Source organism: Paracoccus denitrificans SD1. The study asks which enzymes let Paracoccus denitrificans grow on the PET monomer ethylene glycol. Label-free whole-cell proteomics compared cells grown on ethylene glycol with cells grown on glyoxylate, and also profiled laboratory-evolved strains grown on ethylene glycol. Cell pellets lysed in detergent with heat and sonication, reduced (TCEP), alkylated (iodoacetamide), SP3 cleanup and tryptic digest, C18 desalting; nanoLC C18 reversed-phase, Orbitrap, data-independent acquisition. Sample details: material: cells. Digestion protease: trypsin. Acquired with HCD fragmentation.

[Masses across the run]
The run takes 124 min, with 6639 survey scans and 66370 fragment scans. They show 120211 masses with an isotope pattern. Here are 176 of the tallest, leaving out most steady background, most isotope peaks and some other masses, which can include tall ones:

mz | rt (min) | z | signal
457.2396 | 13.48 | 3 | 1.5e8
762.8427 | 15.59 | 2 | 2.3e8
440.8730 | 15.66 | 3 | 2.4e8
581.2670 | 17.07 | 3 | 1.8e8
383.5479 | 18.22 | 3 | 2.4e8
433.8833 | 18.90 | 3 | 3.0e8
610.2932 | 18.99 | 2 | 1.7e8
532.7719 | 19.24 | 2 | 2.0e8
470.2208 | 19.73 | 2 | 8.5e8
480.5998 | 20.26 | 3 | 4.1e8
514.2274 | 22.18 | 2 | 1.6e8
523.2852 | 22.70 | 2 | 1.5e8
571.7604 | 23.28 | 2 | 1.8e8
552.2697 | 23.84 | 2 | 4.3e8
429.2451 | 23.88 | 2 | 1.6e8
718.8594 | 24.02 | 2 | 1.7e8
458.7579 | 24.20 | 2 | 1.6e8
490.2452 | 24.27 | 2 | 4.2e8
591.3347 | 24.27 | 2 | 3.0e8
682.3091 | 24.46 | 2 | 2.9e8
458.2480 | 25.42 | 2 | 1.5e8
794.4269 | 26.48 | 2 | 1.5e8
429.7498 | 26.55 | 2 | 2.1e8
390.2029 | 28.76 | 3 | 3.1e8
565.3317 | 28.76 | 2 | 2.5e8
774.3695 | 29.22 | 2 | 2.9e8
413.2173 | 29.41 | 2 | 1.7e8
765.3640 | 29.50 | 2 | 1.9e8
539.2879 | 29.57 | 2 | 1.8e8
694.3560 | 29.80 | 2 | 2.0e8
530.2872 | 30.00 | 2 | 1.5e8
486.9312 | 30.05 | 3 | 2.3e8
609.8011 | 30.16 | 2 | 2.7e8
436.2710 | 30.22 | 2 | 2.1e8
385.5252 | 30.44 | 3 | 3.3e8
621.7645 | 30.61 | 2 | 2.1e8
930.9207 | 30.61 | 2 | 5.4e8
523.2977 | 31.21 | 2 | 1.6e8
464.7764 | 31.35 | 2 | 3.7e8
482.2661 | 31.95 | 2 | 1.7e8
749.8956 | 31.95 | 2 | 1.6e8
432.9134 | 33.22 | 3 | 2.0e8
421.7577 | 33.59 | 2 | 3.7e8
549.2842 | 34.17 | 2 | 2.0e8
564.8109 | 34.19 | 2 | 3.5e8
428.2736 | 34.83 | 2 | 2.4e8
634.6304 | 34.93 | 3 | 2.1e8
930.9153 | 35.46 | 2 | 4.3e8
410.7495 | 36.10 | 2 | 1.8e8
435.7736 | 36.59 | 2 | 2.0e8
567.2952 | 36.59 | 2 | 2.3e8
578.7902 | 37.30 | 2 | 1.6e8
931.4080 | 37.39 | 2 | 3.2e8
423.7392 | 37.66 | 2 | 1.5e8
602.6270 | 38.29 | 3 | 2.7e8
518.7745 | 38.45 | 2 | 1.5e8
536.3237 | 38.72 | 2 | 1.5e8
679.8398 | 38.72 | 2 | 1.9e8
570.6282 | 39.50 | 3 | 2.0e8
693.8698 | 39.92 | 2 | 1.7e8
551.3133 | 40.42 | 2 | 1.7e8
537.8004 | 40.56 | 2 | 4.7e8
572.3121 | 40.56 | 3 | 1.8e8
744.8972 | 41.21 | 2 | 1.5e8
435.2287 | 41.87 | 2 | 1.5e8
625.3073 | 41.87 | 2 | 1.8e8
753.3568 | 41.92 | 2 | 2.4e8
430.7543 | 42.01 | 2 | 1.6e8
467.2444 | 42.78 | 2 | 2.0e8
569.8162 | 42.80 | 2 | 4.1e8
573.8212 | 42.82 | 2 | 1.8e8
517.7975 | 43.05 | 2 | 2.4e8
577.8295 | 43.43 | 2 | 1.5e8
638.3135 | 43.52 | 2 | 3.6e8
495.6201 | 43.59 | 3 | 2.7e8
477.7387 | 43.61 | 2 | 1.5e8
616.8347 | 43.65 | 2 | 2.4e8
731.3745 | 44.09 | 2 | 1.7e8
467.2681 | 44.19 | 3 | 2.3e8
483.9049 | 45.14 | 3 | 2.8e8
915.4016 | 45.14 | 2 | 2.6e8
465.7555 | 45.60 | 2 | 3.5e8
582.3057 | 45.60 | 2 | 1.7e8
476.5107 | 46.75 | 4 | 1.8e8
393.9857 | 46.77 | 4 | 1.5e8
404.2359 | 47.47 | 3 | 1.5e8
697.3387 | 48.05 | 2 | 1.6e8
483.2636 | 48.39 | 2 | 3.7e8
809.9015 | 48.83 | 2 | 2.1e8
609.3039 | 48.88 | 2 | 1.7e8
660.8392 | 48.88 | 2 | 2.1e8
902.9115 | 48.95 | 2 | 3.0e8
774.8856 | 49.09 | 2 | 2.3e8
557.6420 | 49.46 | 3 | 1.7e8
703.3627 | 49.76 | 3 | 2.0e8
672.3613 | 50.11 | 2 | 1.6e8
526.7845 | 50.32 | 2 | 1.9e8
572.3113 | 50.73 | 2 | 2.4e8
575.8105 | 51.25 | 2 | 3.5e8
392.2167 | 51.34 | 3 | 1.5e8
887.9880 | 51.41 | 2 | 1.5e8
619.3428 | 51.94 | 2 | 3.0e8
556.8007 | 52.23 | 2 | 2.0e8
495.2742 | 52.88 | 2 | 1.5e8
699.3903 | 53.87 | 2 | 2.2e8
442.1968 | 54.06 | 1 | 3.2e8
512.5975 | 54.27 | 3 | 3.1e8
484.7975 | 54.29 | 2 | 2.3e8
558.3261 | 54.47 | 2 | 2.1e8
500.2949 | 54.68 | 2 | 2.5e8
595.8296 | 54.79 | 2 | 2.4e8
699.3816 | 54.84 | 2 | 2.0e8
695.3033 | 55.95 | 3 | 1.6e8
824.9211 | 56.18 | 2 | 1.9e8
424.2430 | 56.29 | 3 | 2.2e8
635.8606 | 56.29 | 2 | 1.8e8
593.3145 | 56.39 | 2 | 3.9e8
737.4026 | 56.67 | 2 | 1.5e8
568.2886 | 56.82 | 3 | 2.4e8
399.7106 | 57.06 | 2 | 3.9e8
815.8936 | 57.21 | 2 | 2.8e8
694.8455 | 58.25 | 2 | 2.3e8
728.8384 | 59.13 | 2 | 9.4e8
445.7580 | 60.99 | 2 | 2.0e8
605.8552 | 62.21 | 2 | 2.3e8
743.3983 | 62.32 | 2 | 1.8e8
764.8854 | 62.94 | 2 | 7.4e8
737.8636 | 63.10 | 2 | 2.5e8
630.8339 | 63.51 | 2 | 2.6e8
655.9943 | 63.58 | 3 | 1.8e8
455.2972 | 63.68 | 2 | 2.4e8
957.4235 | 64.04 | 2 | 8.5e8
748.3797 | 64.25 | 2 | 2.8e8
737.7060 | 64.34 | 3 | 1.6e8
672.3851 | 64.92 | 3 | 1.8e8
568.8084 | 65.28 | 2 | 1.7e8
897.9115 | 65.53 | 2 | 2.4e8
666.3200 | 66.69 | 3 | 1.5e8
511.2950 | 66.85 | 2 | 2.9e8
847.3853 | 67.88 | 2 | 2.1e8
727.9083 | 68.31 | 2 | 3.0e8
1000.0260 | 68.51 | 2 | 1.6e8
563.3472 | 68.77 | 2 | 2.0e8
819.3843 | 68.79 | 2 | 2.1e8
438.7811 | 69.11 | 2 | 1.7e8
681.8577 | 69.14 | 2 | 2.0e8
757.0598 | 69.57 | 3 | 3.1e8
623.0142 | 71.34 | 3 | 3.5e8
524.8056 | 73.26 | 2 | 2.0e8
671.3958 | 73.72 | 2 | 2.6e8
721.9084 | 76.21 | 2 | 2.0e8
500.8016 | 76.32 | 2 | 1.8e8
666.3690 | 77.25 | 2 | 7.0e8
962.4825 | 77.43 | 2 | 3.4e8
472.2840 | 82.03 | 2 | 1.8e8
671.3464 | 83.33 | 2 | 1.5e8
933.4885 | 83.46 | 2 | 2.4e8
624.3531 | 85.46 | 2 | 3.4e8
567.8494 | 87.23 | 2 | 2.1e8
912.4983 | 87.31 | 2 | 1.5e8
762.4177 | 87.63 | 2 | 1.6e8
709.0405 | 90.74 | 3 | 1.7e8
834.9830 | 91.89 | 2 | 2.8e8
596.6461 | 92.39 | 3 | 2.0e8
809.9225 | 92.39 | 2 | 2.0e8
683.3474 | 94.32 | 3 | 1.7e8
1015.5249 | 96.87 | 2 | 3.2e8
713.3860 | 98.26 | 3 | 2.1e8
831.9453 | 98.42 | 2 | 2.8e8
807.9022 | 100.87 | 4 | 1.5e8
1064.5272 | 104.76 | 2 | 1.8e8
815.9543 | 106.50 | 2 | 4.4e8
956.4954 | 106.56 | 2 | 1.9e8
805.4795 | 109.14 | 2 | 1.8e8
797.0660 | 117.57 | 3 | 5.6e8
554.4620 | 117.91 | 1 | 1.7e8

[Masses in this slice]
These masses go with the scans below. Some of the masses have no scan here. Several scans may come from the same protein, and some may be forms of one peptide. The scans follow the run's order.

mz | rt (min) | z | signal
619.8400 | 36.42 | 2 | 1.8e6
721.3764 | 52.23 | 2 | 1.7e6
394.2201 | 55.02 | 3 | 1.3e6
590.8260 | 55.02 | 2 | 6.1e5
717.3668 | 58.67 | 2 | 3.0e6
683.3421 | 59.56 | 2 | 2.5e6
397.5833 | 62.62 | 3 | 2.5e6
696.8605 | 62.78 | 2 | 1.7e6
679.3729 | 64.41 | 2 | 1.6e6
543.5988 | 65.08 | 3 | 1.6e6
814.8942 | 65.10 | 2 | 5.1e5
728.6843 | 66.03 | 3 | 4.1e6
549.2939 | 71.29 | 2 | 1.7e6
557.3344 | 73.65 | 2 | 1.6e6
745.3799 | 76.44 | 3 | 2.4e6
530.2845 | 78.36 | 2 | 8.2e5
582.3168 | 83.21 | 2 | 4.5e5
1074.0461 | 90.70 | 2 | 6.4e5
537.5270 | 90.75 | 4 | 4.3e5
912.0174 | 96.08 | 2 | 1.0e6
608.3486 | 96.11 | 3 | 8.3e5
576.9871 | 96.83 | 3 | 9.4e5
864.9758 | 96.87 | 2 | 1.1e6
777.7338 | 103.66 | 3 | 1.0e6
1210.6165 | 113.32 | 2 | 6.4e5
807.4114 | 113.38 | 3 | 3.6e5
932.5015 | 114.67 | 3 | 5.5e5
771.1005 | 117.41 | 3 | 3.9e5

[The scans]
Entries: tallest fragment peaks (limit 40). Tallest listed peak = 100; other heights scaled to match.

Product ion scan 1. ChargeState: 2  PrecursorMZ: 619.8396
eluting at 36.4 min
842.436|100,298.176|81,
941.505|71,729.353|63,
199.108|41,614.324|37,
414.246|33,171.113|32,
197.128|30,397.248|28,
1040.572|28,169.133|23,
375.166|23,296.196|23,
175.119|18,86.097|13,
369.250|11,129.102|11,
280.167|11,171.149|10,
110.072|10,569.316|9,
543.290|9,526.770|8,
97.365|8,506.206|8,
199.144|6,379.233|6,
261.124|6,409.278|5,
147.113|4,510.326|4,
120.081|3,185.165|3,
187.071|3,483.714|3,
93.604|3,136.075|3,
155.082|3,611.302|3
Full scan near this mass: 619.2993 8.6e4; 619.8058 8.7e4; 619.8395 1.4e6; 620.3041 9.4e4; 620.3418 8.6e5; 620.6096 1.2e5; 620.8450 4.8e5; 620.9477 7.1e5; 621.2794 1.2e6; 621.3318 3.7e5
Proposed sequence: TPVVIDAEPAAR
Match confidence: firm, 99%
Alternatives: none in contention
Protein: DNA 3'-5' helicase (Pden_4295, A1BA15)
Identified fragments: 842.44: y8 | 298.18: b3 | 941.51: y9 | 729.35: y7 | 199.11: b2 | 614.32: y6 | 414.25: y4 | 171.11: a2 | 197.13: int PV | 397.25: b4 | 1040.57: y10 | 169.13: int PV-CO | 296.20: int PVV | 175.12: y1 | 86.10: Imm-L/I | 369.25: a4 | 280.17: b3-H2O | 171.15: int VV-CO | 569.32: y11++ | 543.29: y5 | 199.14: int VV | 379.23: b4-H2O | 409.28: int PVVI | 510.33: b5 | 187.07: int DA

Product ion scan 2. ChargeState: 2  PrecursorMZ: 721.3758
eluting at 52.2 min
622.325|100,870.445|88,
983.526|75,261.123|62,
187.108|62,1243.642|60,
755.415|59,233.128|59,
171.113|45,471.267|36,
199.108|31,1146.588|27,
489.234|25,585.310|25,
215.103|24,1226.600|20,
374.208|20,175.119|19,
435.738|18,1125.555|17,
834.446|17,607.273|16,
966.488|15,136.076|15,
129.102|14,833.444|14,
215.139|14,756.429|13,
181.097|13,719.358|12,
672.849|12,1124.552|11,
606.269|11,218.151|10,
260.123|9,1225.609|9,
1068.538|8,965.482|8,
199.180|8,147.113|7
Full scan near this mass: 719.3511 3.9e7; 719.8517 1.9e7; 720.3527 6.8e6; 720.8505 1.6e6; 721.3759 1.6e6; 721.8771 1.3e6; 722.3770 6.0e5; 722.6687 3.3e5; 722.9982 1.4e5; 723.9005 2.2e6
Proposed sequence: PTPYLDGLNPAQR
Match confidence: firm, 99%
Alternatives: none in contention
Protein: DNA 3'-5' helicase (Pden_4295, A1BA15)
Identified fragments: 622.33: y11++ | 870.45: y8 | 983.53: y9 | 261.12: int PY | 1243.64: y11 | 755.42: y7 | 233.13: int PY-CO | 171.11: a2 | 471.27: y4 | 199.11: b2 | 1146.59: y10 | 489.23: int PYLD | 585.31: y5 | 374.21: int PYL | 175.12: y1 | 136.08: Imm-Y | 181.10: b2-H2O | 672.85: y12++ | 1068.54: b10

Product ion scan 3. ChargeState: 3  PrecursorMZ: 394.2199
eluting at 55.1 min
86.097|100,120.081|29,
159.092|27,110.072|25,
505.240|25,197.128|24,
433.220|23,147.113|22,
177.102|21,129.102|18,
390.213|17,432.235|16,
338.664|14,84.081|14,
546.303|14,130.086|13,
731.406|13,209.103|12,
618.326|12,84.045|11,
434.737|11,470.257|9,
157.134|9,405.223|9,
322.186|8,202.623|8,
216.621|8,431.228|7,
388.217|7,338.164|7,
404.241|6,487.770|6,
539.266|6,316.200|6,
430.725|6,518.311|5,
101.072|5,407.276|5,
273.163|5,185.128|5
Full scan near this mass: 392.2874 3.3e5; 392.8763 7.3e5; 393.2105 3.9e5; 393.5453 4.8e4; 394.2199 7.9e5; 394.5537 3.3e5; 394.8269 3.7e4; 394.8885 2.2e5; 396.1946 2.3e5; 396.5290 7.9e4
Proposed sequence: QLAHLIDGWK
Match confidence: firm, 99%
Alternatives: none in contention
Protein: DNA 3'-5' helicase (Pden_4295, A1BA15)
Identified fragments: 86.10: Imm-L/I | 159.09: Imm-W | 110.07: Imm-H | 505.24: y4 | 433.22: b4-NH3 | 147.11: y1 | 129.10: y1-H2O | 390.21: y3 | 432.24: b4-H2O | 84.08: Imm-K-NH3 | 546.30: b5-NH3 | 130.09: y1-NH3 | 731.41: y6 | 209.10: int AH | 618.33: y5 | 84.05: Imm-Q-NH3 | 434.74: y7++ | 470.26: y8++ | 157.13: int LA-CO | 322.19: int LAH | 216.62: b4-H2O++ | 388.22: parent-H2O+++ | 101.07: a1 | 273.16: b5-H2O++ | 185.13: int LA

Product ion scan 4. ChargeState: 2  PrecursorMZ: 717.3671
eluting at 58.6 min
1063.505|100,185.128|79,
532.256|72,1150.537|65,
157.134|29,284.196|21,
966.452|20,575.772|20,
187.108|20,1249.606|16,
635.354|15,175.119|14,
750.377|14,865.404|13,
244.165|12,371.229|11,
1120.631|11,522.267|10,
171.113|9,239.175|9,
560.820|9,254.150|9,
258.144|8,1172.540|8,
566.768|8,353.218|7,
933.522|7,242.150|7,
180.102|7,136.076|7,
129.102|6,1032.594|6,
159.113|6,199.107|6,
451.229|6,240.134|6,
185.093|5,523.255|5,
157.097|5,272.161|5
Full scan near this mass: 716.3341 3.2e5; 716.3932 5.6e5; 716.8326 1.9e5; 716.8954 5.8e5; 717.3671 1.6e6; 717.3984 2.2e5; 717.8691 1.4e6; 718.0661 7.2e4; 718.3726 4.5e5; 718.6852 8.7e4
Proposed sequence: LAVSPTDDLAFER
Match confidence: firm, 99%
Alternatives: none in contention
Protein: DNA 3'-5' helicase (Pden_4295, A1BA15)
Identified fragments: 1063.51: y9 | 185.13: b2 | 532.26: y9++ | 1150.54: y10 | 157.13: a2 | 284.20: b3 | 966.45: y8 | 575.77: y10++ | 187.11: int VS | 1249.61: y11 | 635.35: y5 | 175.12: y1 | 750.38: y6 | 865.40: y7 | 371.23: b4 | 522.27: y4 | 171.11: int AV | 258.14: int AVS | 566.77: y10-H2O++ | 353.22: b4-H2O | 159.11: int VS-CO | 199.11: int PT | 451.23: y3 | 240.13: int AVS-H2O | 185.09: int SP | 523.26: y9-H2O++ | 157.10: int SP-CO

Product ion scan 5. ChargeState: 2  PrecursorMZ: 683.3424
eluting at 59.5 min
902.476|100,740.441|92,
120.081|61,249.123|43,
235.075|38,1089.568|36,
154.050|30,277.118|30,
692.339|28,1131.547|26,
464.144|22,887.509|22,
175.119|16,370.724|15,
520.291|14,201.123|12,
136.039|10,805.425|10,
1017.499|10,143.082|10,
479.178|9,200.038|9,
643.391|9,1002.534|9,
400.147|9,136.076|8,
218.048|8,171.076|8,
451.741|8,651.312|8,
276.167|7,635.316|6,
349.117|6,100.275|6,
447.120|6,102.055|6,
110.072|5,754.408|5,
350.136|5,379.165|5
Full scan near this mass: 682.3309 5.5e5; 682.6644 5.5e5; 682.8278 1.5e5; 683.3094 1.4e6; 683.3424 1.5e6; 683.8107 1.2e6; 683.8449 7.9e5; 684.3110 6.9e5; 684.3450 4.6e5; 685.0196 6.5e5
Proposed sequence: FESDFPGAQVIR
Match confidence: firm, 99%
Alternatives: none in contention
Protein: DNA 3'-5' helicase (Pden_4295, A1BA15)
Identified fragments: 740.44: y7 | 120.08: Imm-F | 249.12: a2 | 1089.57: y10 | 277.12: b2 | 887.51: y8 | 175.12: y1 | 370.72: y7++ | 479.18: b4 | 643.39: y6 | 1002.53: y9 | 102.06: Imm-E | 350.14: int SDF
Likely also present: SM[Oxidation]NDPLGDMLTR [z=2] - 235.08: b2 | 276.17: y2 | 349.12: b3 | 464.14: b4 | 520.29: y4 | 635.32: y5 | 692.34: y6 | 805.43: y7 | 902.48: y8 | 1017.50: y9 | 1131.55: y10

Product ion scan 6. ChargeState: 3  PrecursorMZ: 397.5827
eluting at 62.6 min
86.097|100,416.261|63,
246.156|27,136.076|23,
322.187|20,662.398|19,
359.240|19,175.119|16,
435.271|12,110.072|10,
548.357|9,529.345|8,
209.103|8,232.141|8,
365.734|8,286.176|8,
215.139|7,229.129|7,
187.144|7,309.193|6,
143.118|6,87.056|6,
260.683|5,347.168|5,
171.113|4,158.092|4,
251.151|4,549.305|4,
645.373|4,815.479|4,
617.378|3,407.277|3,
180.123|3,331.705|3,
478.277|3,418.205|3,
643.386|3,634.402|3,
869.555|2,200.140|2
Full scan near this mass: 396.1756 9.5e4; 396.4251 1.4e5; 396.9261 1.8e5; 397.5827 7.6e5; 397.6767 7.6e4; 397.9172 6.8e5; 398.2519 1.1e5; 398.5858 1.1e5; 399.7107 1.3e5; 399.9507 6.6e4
Proposed sequence: IAHLLNLGLAR
Match confidence: firm, 99%
Alternatives: none in contention
Protein: DNA 3'-5' helicase (Pden_4295, A1BA15)
Identified fragments: 86.10: Imm-L/I | 416.26: y4 | 246.16: y2 | 322.19: b3 | 662.40: b6 | 359.24: y3 | 175.12: y1 | 435.27: b4 | 110.07: Imm-H | 548.36: b5 | 529.35: y5 | 209.10: int AH | 229.13: y2-NH3 | 143.12: int LG-CO | 87.06: Imm-N | 171.11: int LG | 158.09: y1-NH3 | 251.15: int HL | 645.37: b6-NH3 | 815.48: b8-NH3 | 407.28: a4 | 180.12: y3++ | 331.71: b6++ | 478.28: int HLLN | 643.39: y6 | 634.40: a6 | 869.56: y8

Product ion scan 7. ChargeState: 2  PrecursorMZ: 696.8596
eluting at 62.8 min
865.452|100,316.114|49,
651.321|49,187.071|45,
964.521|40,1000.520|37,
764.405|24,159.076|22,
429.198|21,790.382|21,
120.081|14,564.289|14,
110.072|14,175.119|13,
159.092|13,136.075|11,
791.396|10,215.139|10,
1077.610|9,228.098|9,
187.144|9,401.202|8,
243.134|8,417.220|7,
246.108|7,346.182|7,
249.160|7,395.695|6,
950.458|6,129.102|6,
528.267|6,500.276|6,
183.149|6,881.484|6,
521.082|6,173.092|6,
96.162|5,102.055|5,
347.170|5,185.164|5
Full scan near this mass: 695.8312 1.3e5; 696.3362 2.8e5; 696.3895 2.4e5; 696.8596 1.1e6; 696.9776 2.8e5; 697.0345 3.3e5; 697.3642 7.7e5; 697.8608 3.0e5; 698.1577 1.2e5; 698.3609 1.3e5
Proposed sequence: GEELVTISFAGNR
Match confidence: firm, 99%
Alternatives: none in contention
Protein: DNA 3'-5' helicase (Pden_4295, A1BA15)
Identified fragments: 865.45: y8 | 316.11: b3 | 651.32: y6 | 187.07: b2 | 964.52: y9 | 764.41: y7 | 159.08: a2 | 429.20: b4 | 120.08: Imm-F | 564.29: y5 | 175.12: y1 | 215.14: int TI | 1077.61: y10 | 187.14: int TI-CO | 401.20: a4 | 243.13: int EL | 417.22: y4 | 346.18: y3 | 528.27: b5 | 102.06: Imm-E

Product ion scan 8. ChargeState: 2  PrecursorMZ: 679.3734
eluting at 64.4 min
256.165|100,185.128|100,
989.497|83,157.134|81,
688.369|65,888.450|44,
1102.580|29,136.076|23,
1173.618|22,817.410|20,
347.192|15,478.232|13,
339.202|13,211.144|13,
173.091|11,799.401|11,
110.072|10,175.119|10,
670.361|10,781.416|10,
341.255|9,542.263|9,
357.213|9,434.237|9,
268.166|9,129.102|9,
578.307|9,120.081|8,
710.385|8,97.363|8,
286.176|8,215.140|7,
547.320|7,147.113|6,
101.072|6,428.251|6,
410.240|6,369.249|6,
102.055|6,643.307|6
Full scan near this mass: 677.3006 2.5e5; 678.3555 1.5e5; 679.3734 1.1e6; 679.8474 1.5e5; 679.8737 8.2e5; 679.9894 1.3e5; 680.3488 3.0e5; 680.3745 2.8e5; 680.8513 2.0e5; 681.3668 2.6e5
Proposed sequence: ALALTAEPLMAEK
Match confidence: firm, 99%
Alternatives: none in contention
Protein: Enoyl-CoA hydratase / short chain enoyl-CoA hydratase (Pden_4799, A1BBG6)
Identified fragments: 256.17: b3 | 185.13: b2 | 989.50: y9 | 157.13: a2 | 688.37: y6 | 888.45: y8 | 1102.58: y10 | 1173.62: y11 | 817.41: y7 | 347.19: y3 | 478.23: y4 | 211.14: int PL | 173.09: int TA | 799.40: y7-H2O | 670.36: parent-H2O++ | 341.26: a4 | 542.26: int PLMAE | 357.21: int ALTA | 268.17: int ALT-H2O | 129.10: y1-H2O | 578.31: y11-H2O++ | 286.18: int ALT | 215.14: int LT | 147.11: y1 | 369.25: b4 | 102.06: Imm-E

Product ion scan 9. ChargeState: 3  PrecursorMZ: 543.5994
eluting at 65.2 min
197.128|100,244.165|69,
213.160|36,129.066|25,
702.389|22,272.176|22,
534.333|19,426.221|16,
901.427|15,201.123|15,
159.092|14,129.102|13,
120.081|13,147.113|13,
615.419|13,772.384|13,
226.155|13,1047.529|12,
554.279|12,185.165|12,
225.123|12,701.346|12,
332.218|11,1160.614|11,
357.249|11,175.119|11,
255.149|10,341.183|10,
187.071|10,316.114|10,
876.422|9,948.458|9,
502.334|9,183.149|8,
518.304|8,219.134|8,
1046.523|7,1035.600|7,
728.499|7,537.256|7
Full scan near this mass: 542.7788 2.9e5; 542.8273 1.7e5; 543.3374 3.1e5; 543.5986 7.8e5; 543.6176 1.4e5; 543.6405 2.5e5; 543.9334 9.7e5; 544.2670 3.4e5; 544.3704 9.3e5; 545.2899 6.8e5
Proposed sequence: WIGEEIEAFQGGHR
Match confidence: good, 90%
Alternatives: none in contention
Protein: DNA 3'-5' helicase (Pden_4295, A1BA15)
Identified fragments: 272.18: a2 | 426.22: y4 | 901.43: y8 | 159.09: Imm-W | 120.08: Imm-F | 772.38: y7 | 554.28: y5 | 701.35: y6 | 175.12: y1 | 316.11: int GEE | 537.26: y5-NH3

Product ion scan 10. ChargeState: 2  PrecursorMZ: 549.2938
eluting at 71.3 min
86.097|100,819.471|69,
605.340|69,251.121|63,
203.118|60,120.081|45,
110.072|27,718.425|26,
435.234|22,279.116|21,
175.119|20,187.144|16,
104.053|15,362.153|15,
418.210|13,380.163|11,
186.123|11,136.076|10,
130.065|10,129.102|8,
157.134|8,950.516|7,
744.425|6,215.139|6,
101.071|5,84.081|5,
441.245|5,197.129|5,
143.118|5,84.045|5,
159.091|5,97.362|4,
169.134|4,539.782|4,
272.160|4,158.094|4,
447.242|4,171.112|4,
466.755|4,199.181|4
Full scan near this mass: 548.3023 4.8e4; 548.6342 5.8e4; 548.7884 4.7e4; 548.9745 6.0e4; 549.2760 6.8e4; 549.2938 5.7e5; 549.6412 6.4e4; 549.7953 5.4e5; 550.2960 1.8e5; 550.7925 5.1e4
Proposed sequence: FMTIGLPYR
Match confidence: firm, 99%
Alternatives: none in contention
Protein: DNA 3'-5' helicase (Pden_4295, A1BA15)
Identified fragments: 86.10: Imm-L/I | 819.47: y7 | 605.34: y5 | 251.12: a2 | 120.08: Imm-F | 718.43: y6 | 435.23: y3 | 279.12: b2 | 175.12: y1 | 187.14: int TI-CO | 104.05: Imm-M | 362.15: b3-H2O | 418.21: y3-NH3 | 380.16: b3 | 136.08: Imm-Y | 950.52: y8 | 215.14: int TI | 197.13: int TI-H2O | 143.12: int IG-CO | 272.16: int TIG | 158.09: y1-NH3 | 171.11: int IG | 466.76: y8-H2O++

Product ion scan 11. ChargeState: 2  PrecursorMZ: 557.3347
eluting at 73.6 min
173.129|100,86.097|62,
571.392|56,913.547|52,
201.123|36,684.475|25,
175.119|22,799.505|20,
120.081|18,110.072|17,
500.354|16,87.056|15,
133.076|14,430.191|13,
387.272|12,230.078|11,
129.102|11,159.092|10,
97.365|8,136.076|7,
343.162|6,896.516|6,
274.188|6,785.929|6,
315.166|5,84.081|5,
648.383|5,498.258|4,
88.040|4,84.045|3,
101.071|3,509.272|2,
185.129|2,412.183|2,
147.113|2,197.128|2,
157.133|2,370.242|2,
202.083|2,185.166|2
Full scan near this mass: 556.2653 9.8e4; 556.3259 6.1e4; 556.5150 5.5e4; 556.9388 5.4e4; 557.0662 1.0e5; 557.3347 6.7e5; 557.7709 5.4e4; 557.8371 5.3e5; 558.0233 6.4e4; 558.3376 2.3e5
Proposed sequence: SLNDIAILVR
Match confidence: firm, 99%
Alternatives: none in contention
Protein: DNA 3'-5' helicase (Pden_4295, A1BA15)
Identified fragments: 173.13: a2 | 86.10: Imm-L/I | 571.39: y5 | 913.55: y8 | 201.12: b2 | 684.48: y6 | 175.12: y1 | 799.51: y7 | 500.35: y4 | 87.06: Imm-N | 430.19: b4 | 387.27: y3 | 230.08: int ND | 343.16: int LND | 896.52: y8-NH3 | 274.19: y2 | 315.17: b3 | 88.04: Imm-D | 185.13: int IA | 412.18: b4-H2O | 157.13: int IA-CO | 370.24: y3-NH3 | 202.08: int ND-CO

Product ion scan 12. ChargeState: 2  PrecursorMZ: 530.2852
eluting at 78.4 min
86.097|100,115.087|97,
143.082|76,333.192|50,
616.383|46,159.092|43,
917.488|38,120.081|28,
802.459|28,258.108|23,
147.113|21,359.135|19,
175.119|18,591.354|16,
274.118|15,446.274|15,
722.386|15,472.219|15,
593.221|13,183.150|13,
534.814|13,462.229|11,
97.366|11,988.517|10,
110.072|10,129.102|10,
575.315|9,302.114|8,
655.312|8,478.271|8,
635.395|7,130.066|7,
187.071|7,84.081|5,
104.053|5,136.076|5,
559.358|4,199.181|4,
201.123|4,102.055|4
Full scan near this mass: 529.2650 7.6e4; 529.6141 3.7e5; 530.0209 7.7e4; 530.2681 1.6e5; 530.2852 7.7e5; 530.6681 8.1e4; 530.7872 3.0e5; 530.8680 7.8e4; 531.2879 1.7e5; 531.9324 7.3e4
Proposed sequence: AADWGLIWK
Match confidence: firm, 99%
Alternatives: none in contention
Protein: Enoyl-CoA hydratase / short chain enoyl-CoA hydratase (Pden_4799, A1BBG6)
Identified fragments: 86.10: Imm-L/I | 115.09: a2 | 143.08: b2 | 333.19: y2 | 616.38: y5 | 159.09: Imm-W | 917.49: y7 | 802.46: y6 | 258.11: b3 | 147.11: y1 | 359.14: int DWG | 274.12: int DW-CO | 446.27: y3 | 472.22: int DWGL | 988.52: y8 | 129.10: y1-H2O | 302.11: int DW | 187.07: int AD | 84.08: Imm-K-NH3 | 559.36: y4

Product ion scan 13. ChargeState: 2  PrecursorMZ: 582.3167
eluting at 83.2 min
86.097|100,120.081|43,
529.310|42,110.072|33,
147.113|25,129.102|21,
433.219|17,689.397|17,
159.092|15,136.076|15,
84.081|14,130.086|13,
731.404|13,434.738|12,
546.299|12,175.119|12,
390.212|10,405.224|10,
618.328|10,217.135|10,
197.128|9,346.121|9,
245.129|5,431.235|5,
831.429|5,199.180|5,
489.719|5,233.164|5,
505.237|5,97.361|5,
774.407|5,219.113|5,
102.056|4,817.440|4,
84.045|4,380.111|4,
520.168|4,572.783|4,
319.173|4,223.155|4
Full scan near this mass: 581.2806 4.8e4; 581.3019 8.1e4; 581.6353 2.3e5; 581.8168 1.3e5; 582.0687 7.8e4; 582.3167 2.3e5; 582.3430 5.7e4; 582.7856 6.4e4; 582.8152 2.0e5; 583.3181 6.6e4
Against scan 3, the neutral mass is about 17.02 Da lighter. Shared peaks include scan 3's y1, y3, y4, y5, y6 and y7++.
Proposed sequence: [Gln->pyro-Glu]-QLAHLIDGWK
Match confidence: good, 90%
Alternatives: none in contention
Protein: DNA 3'-5' helicase (Pden_4295, A1BA15)
Identified fragments: 86.10: Imm-L/I | 110.07: Imm-H | 147.11: y1 | 129.10: y1-H2O | 433.22: b4 | 159.09: Imm-W | 84.08: Imm-K-NH3 | 130.09: y1-NH3 | 731.40: y6 | 434.74: y7++ | 546.30: b5 | 390.21: y3 | 405.22: a4 | 618.33: y5 | 197.13: a2 | 831.43: b8 | 505.24: y4 | 774.41: b7 | 84.05: a1

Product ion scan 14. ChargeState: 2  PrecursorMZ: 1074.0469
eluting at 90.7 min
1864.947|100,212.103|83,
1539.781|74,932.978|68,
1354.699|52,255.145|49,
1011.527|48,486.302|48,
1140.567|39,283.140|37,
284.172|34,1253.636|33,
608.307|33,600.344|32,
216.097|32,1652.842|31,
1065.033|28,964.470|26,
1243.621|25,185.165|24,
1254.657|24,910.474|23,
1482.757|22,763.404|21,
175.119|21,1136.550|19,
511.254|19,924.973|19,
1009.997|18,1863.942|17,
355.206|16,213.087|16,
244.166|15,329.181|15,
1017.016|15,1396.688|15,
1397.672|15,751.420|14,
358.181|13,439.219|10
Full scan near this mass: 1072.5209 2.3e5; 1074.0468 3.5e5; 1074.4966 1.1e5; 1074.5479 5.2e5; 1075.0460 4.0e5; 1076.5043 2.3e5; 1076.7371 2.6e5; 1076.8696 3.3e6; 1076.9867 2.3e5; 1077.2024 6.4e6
Proposed sequence: GGPAPDLGQTLETFYNPTLR
Match confidence: good, 90%
Alternatives: none in contention
Protein: Enoyl-CoA hydratase / short chain enoyl-CoA hydratase (Pden_4799, A1BBG6)
Identified fragments: 1864.95: y16 | 212.10: b3 | 1539.78: y13 | 932.98: y16++ | 1354.70: y11 | 255.15: a4 | 1011.53: y8 | 486.30: y4 | 1140.57: y9 | 283.14: b4 | 1253.64: y10 | 608.31: b7 | 600.34: y5 | 1652.84: y14 | 1065.03: parent-H2O++ | 910.47: y7 | 1482.76: y12 | 763.40: y6 | 175.12: y1 | 1136.55: b12 | 511.25: int PDLGQ | 213.09: int PD | 1017.02: y18++

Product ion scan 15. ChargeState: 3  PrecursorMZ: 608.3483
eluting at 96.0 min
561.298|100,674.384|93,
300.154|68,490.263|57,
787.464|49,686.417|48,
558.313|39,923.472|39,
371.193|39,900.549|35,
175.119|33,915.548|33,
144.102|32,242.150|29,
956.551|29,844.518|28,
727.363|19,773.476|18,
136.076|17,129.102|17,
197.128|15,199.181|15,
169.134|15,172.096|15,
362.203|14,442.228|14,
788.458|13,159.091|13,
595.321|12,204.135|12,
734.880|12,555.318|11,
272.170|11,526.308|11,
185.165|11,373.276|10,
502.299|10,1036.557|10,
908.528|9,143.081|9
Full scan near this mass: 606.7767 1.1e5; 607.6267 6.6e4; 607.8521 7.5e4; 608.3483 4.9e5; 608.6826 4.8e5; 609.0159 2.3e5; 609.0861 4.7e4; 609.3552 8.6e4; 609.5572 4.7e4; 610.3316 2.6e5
Proposed sequence: AAVEALDGPVLLLAGAGTGK
Match confidence: firm, 99%
Alternatives: none in contention
Protein: DNA 3'-5' helicase (Pden_4295, A1BA15)
Identified fragments: 561.30: y7 | 674.38: y8 | 300.15: int AVE | 490.26: y6 | 787.46: y9 | 923.47: b10 | 371.19: b4 | 900.55: y10 | 242.15: b3 | 727.36: b8 | 129.10: y1-H2O | 197.13: int PV | 169.13: int PV-CO | 362.20: y4 | 442.23: b5 | 204.14: y2 | 555.32: b6 | 1036.56: b11 | 143.08: b2

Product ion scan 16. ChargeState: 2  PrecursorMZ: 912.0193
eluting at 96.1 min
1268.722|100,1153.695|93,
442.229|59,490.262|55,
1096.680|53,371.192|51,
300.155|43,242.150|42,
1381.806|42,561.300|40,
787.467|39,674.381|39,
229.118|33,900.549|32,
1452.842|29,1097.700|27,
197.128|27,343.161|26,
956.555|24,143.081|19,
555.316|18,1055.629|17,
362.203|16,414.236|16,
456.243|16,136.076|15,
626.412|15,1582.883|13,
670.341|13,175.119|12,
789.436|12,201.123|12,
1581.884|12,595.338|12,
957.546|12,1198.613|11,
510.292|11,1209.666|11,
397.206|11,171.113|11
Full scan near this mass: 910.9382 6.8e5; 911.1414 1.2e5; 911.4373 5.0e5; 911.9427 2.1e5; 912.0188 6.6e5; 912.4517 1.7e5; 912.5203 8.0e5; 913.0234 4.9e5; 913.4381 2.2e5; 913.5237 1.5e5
Same neutral mass as scan 15, at another charge and at about the same time. Recurring here: scan 15's b5, b6, y4, y6, y7, y8, y9 and y10.
Proposed sequence: AAVEALDGPVLLLAGAGTGK
Match confidence: firm, 99%
Alternatives: none in contention
Protein: DNA 3'-5' helicase (Pden_4295, A1BA15)
Identified fragments: 1268.72: y14 | 1153.70: y13 | 442.23: b5 | 490.26: y6 | 1096.68: y12 | 371.19: b4 | 300.16: int AVE | 242.15: b3 | 1381.81: y15 | 561.30: y7 | 787.47: y9 | 674.38: y8 | 229.12: int VE | 900.55: y10 | 1452.84: y16 | 197.13: int PV | 143.08: b2 | 555.32: b6 | 362.20: y4 | 414.24: a5 | 1582.88: y17 M+1 | 670.34: b7 | 201.12: int VE-CO | 1581.88: y17 | 171.11: int AV

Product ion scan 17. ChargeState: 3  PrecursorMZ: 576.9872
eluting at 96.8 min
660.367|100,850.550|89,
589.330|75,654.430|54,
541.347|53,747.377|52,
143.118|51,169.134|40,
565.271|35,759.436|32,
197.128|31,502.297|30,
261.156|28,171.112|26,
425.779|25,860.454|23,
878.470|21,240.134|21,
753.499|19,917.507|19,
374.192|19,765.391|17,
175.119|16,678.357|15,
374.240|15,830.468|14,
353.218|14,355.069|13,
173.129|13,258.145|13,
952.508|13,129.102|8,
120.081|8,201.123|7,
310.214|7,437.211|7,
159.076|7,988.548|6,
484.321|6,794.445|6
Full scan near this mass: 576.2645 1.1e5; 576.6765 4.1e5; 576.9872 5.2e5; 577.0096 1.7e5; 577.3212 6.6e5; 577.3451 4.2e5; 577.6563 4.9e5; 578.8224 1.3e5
Proposed sequence: GLSLLEGAASAVASGALGGK
Match confidence: firm, 99%
Alternatives: none in contention
Protein: DNA 3'-5' helicase (Pden_4295, A1BA15)
Identified fragments: 660.37: y8 | 589.33: y7 | 143.12: a2 | 759.44: y9 | 502.30: y6 | 261.16: y3 | 171.11: b2 | 240.13: b3-H2O | 917.51: y11 | 374.24: y4 | 830.47: y10 | 353.22: b4-H2O | 173.13: int LS-CO | 258.15: b3 | 952.51: b11-H2O | 129.10: y1-H2O | 201.12: int LS | 159.08: int AS | 988.55: y12 | 794.45: b9-H2O
Likely also present: HALDQLSIPVLGVLPR [z=3] - 175.12: y1 | 437.21: b4 | 484.32: y4 | 541.35: y5 | 565.27: b5 | 654.43: y6 | 678.36: b6 | 753.50: y7 | 765.39: b7 | 850.55: y8 | 878.47: b8

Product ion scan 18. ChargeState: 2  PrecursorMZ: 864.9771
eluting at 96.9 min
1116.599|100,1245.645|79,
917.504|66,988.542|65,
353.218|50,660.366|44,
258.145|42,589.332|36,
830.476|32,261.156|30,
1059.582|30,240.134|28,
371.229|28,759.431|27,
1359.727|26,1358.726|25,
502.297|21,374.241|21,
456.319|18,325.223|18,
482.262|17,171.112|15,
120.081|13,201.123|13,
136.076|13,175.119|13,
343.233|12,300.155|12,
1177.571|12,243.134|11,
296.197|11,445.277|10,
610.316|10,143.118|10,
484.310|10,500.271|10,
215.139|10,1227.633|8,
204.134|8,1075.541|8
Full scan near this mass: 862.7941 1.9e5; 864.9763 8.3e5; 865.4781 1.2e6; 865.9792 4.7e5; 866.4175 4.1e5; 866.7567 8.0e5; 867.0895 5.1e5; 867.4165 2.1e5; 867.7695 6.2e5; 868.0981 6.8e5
Same neutral mass as scan 17, in a different charge state and at about the same time. Shared peaks include scan 17's y4, y6, y7, y8, y9, y10, y11 and y12.
Proposed sequence: GLSLLEGAASAVASGALGGK
Match confidence: firm, 99%
Alternatives: none in contention
Protein: DNA 3'-5' helicase (Pden_4295, A1BA15)
Identified fragments: 1116.60: y14 | 1245.65: y15 | 917.50: y11 | 988.54: y12 | 353.22: b4-H2O | 660.37: y8 | 258.15: b3 | 589.33: y7 | 830.48: y10 | 261.16: y3 | 1059.58: y13 | 240.13: b3-H2O | 371.23: b4 | 759.43: y9 | 1359.73: y16 M+1 | 1358.73: y16 | 502.30: y6 | 374.24: y4 | 456.32: a5 | 171.11: b2 | 201.12: int LS | 343.23: a4 | 300.16: int LEG | 243.13: int LE | 445.28: y5 | 143.12: a2 | 484.31: b5 | 215.14: int LE-CO | 204.13: y2

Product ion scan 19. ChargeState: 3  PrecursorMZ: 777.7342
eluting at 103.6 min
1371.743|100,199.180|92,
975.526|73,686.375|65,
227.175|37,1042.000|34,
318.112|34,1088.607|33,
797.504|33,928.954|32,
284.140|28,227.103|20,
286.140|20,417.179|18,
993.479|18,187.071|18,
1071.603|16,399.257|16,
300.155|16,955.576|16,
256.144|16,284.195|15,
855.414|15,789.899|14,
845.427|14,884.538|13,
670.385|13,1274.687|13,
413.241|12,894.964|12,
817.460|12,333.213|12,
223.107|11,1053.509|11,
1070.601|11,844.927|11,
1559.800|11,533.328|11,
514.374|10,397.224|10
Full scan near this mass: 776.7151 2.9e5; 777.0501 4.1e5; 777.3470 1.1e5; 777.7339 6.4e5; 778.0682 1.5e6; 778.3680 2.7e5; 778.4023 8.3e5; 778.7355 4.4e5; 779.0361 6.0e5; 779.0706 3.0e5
Proposed sequence: LLGEMVEGMPWLGTFHSISVK
Match confidence: firm, 99%
Alternatives: none in contention
Protein: DNA 3'-5' helicase (Pden_4295, A1BA15)
Identified fragments: 1371.74: y12 | 199.18: a2 | 975.53: y9 | 686.38: y12++ | 227.18: b2 | 318.11: int GEM | 1088.61: y10 | 284.14: int PW | 286.14: int VEG | 417.18: int GEMV | 187.07: int GE | 300.16: int LGE | 256.14: int PW-CO | 284.20: b3 | 845.43: y15++ M+1 | 670.39: y6 | 1274.69: y11 | 413.24: b4 | 817.46: y7 | 333.21: y3 | 1070.60: y10-H2O | 844.93: y15++ | 1559.80: y14 | 533.33: y5 | 397.22: int PWL

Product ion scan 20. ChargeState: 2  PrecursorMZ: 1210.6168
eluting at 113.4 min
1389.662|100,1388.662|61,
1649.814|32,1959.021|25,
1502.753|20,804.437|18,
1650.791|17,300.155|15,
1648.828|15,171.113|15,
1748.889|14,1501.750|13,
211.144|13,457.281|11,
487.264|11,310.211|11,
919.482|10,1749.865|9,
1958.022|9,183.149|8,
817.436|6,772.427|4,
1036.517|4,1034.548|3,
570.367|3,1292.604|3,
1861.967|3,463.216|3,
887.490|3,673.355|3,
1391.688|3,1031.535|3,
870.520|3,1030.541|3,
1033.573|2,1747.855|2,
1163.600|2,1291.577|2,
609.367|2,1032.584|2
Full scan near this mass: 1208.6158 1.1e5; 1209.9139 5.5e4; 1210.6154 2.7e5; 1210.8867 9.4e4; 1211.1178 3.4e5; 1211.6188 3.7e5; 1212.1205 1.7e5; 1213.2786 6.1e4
Proposed sequence: GLEYPIVFLPGWEDGLFPSQR
Match confidence: firm, 99%
Alternatives: none in contention
Protein: DNA 3'-5' helicase (Pden_4295, A1BA15)
Identified fragments: 1389.66: y12 M+1 | 1388.66: y12 | 1502.75: b13 M+1 | 804.44: y7 | 300.16: b3 | 1648.83: y14 | 171.11: b2 | 1501.75: b13 | 457.28: int PIVF | 487.26: y4 | 310.21: int PIV | 919.48: b8 | 1958.02: y17 | 772.43: b7 | 570.37: int PIVFL | 463.22: b4 | 673.36: b6 | 1747.86: y15 | 1032.58: b9

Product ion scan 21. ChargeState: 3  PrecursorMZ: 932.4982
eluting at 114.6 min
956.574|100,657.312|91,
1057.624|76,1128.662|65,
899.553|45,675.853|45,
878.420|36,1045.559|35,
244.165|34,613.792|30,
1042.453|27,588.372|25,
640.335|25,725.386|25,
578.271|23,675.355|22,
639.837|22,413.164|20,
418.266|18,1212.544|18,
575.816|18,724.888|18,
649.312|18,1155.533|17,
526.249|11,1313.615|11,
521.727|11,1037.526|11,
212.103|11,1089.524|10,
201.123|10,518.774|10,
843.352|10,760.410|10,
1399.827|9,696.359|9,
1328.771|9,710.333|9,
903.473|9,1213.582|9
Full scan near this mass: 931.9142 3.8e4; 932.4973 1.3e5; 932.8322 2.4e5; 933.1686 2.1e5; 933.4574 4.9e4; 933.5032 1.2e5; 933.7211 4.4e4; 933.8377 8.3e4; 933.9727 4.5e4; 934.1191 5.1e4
Proposed sequence: AVPDEALMGEAGALAASLATGPTLGLGLTK
Match confidence: good, 90%
Alternatives: none in contention
Protein: Enoyl-CoA hydratase / short chain enoyl-CoA hydratase (Pden_4799, A1BBG6)
Identified fragments: 956.57: y10 | 1057.62: y11 | 1128.66: y12 | 899.55: y9 | 588.37: y6 | 413.16: int PDEA | 418.27: y4 | 1212.54: b13 | 526.25: int PDEAL | 201.12: y4-NH3++ | 1399.83: y15 | 696.36: b7 | 1328.77: y14

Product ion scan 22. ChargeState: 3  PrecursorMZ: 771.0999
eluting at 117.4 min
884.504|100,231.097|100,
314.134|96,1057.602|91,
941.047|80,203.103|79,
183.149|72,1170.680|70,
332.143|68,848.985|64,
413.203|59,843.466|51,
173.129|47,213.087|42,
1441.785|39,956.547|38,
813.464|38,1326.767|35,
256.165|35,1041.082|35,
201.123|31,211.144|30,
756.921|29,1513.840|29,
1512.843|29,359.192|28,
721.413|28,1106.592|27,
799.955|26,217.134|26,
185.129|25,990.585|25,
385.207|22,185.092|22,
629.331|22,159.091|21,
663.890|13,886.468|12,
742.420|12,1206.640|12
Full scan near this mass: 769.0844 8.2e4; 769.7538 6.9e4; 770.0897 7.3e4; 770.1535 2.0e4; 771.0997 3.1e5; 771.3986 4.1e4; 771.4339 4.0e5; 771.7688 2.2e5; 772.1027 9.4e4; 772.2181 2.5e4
Proposed sequence: TETVLAALADGVLTLTLNRPDK
Match confidence: firm, 99%
Alternatives: none in contention
Protein: Enoyl-CoA hydratase / short chain enoyl-CoA hydratase (Pden_4799, A1BBG6)
Identified fragments: 884.50: y17++ | 231.10: b2 | 314.13: b3-H2O | 1057.60: y9 | 941.05: y18++ | 203.10: a2 | 1170.68: y10 | 332.14: b3 | 848.99: y16++ | 413.20: b4-H2O | 843.47: y7 | 173.13: int TV-CO | 213.09: b2-H2O | 1441.79: y13 | 956.55: y8 | 813.46: y15++ | 1326.77: y12 | 256.17: int LAA | 1041.08: y20++ | 201.12: int TV | 756.92: y14++ | 1513.84: y14 M+1 | 1512.84: y14 | 359.19: y3 | 721.41: y13++ | 185.13: int LA | 990.59: y19++ | 385.21: int DGVL | 629.33: y5 | 663.89: y12++ | 742.42: y6

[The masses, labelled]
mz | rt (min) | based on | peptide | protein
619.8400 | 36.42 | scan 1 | TPVVIDAEPAAR | DNA 3'-5' helicase (A1BA15)
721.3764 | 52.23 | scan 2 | PTPYLDGLNPAQR | DNA 3'-5' helicase (A1BA15)
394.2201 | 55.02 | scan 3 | QLAHLIDGWK | DNA 3'-5' helicase (A1BA15)
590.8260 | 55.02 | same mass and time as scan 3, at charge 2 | QLAHLIDGWK | DNA 3'-5' helicase (A1BA15)
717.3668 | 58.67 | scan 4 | LAVSPTDDLAFER | DNA 3'-5' helicase (A1BA15)
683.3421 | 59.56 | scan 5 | FESDFPGAQVIR | DNA 3'-5' helicase (A1BA15)
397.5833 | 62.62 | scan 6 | IAHLLNLGLAR | DNA 3'-5' helicase (A1BA15)
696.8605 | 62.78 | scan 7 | GEELVTISFAGNR | DNA 3'-5' helicase (A1BA15)
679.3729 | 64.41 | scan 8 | ALALTAEPLMAEK | Enoyl-CoA hydratase / short chain enoyl-CoA hydratase (A1BBG6)
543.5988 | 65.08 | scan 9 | WIGEEIEAFQGGHR | DNA 3'-5' helicase (A1BA15)
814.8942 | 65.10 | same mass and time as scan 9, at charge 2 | WIGEEIEAFQGGHR | DNA 3'-5' helicase (A1BA15)
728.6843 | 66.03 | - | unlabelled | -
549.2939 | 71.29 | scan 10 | FMTIGLPYR | DNA 3'-5' helicase (A1BA15)
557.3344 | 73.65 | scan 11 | SLNDIAILVR | DNA 3'-5' helicase (A1BA15)
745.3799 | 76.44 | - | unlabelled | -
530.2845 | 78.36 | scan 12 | AADWGLIWK | Enoyl-CoA hydratase / short chain enoyl-CoA hydratase (A1BBG6)
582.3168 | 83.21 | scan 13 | [Gln->pyro-Glu]-QLAHLIDGWK | DNA 3'-5' helicase (A1BA15)
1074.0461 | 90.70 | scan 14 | GGPAPDLGQTLETFYNPTLR | Enoyl-CoA hydratase / short chain enoyl-CoA hydratase (A1BBG6)
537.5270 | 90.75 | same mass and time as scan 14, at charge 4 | GGPAPDLGQTLETFYNPTLR | Enoyl-CoA hydratase / short chain enoyl-CoA hydratase (A1BBG6)
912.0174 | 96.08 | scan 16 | AAVEALDGPVLLLAGAGTGK | DNA 3'-5' helicase (A1BA15)
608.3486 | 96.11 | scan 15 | AAVEALDGPVLLLAGAGTGK | DNA 3'-5' helicase (A1BA15)
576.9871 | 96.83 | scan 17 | GLSLLEGAASAVASGALGGK | DNA 3'-5' helicase (A1BA15)
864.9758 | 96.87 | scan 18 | GLSLLEGAASAVASGALGGK | DNA 3'-5' helicase (A1BA15)
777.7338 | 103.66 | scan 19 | LLGEMVEGMPWLGTFHSISVK | DNA 3'-5' helicase (A1BA15)
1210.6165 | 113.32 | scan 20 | GLEYPIVFLPGWEDGLFPSQR | DNA 3'-5' helicase (A1BA15)
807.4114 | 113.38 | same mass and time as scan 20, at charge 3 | GLEYPIVFLPGWEDGLFPSQR | DNA 3'-5' helicase (A1BA15)
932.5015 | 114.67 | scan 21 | AVPDEALMGEAGALAASLATGPTLGLGLTK | Enoyl-CoA hydratase / short chain enoyl-CoA hydratase (A1BBG6)
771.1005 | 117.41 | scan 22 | TETVLAALADGVLTLTLNRPDK | Enoyl-CoA hydratase / short chain enoyl-CoA hydratase (A1BBG6)

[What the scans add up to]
- Scans 1, 2, 3, 4, 5, 6, 7, 9, 10, 11, 13, 15, 16, 17, 18, 19 and 20: 14 peptides of DNA 3'-5' helicase (Pden_4295, A1BA15). These scans cover residues 28-60, 68-78, 102-122, 172-181, 299-310, 364-377, 384-393, 405-413, 435-447, 472-491, 594-614, 638-650 and 730-741 of its 799 residues.
- Scans 8, 12, 14, 21 and 22: 5 peptides of Enoyl-CoA hydratase / short chain enoyl-CoA hydratase (Pden_4799, A1BBG6). These scans cover residues 2-23, 74-93 and 162-213 of its 262 residues.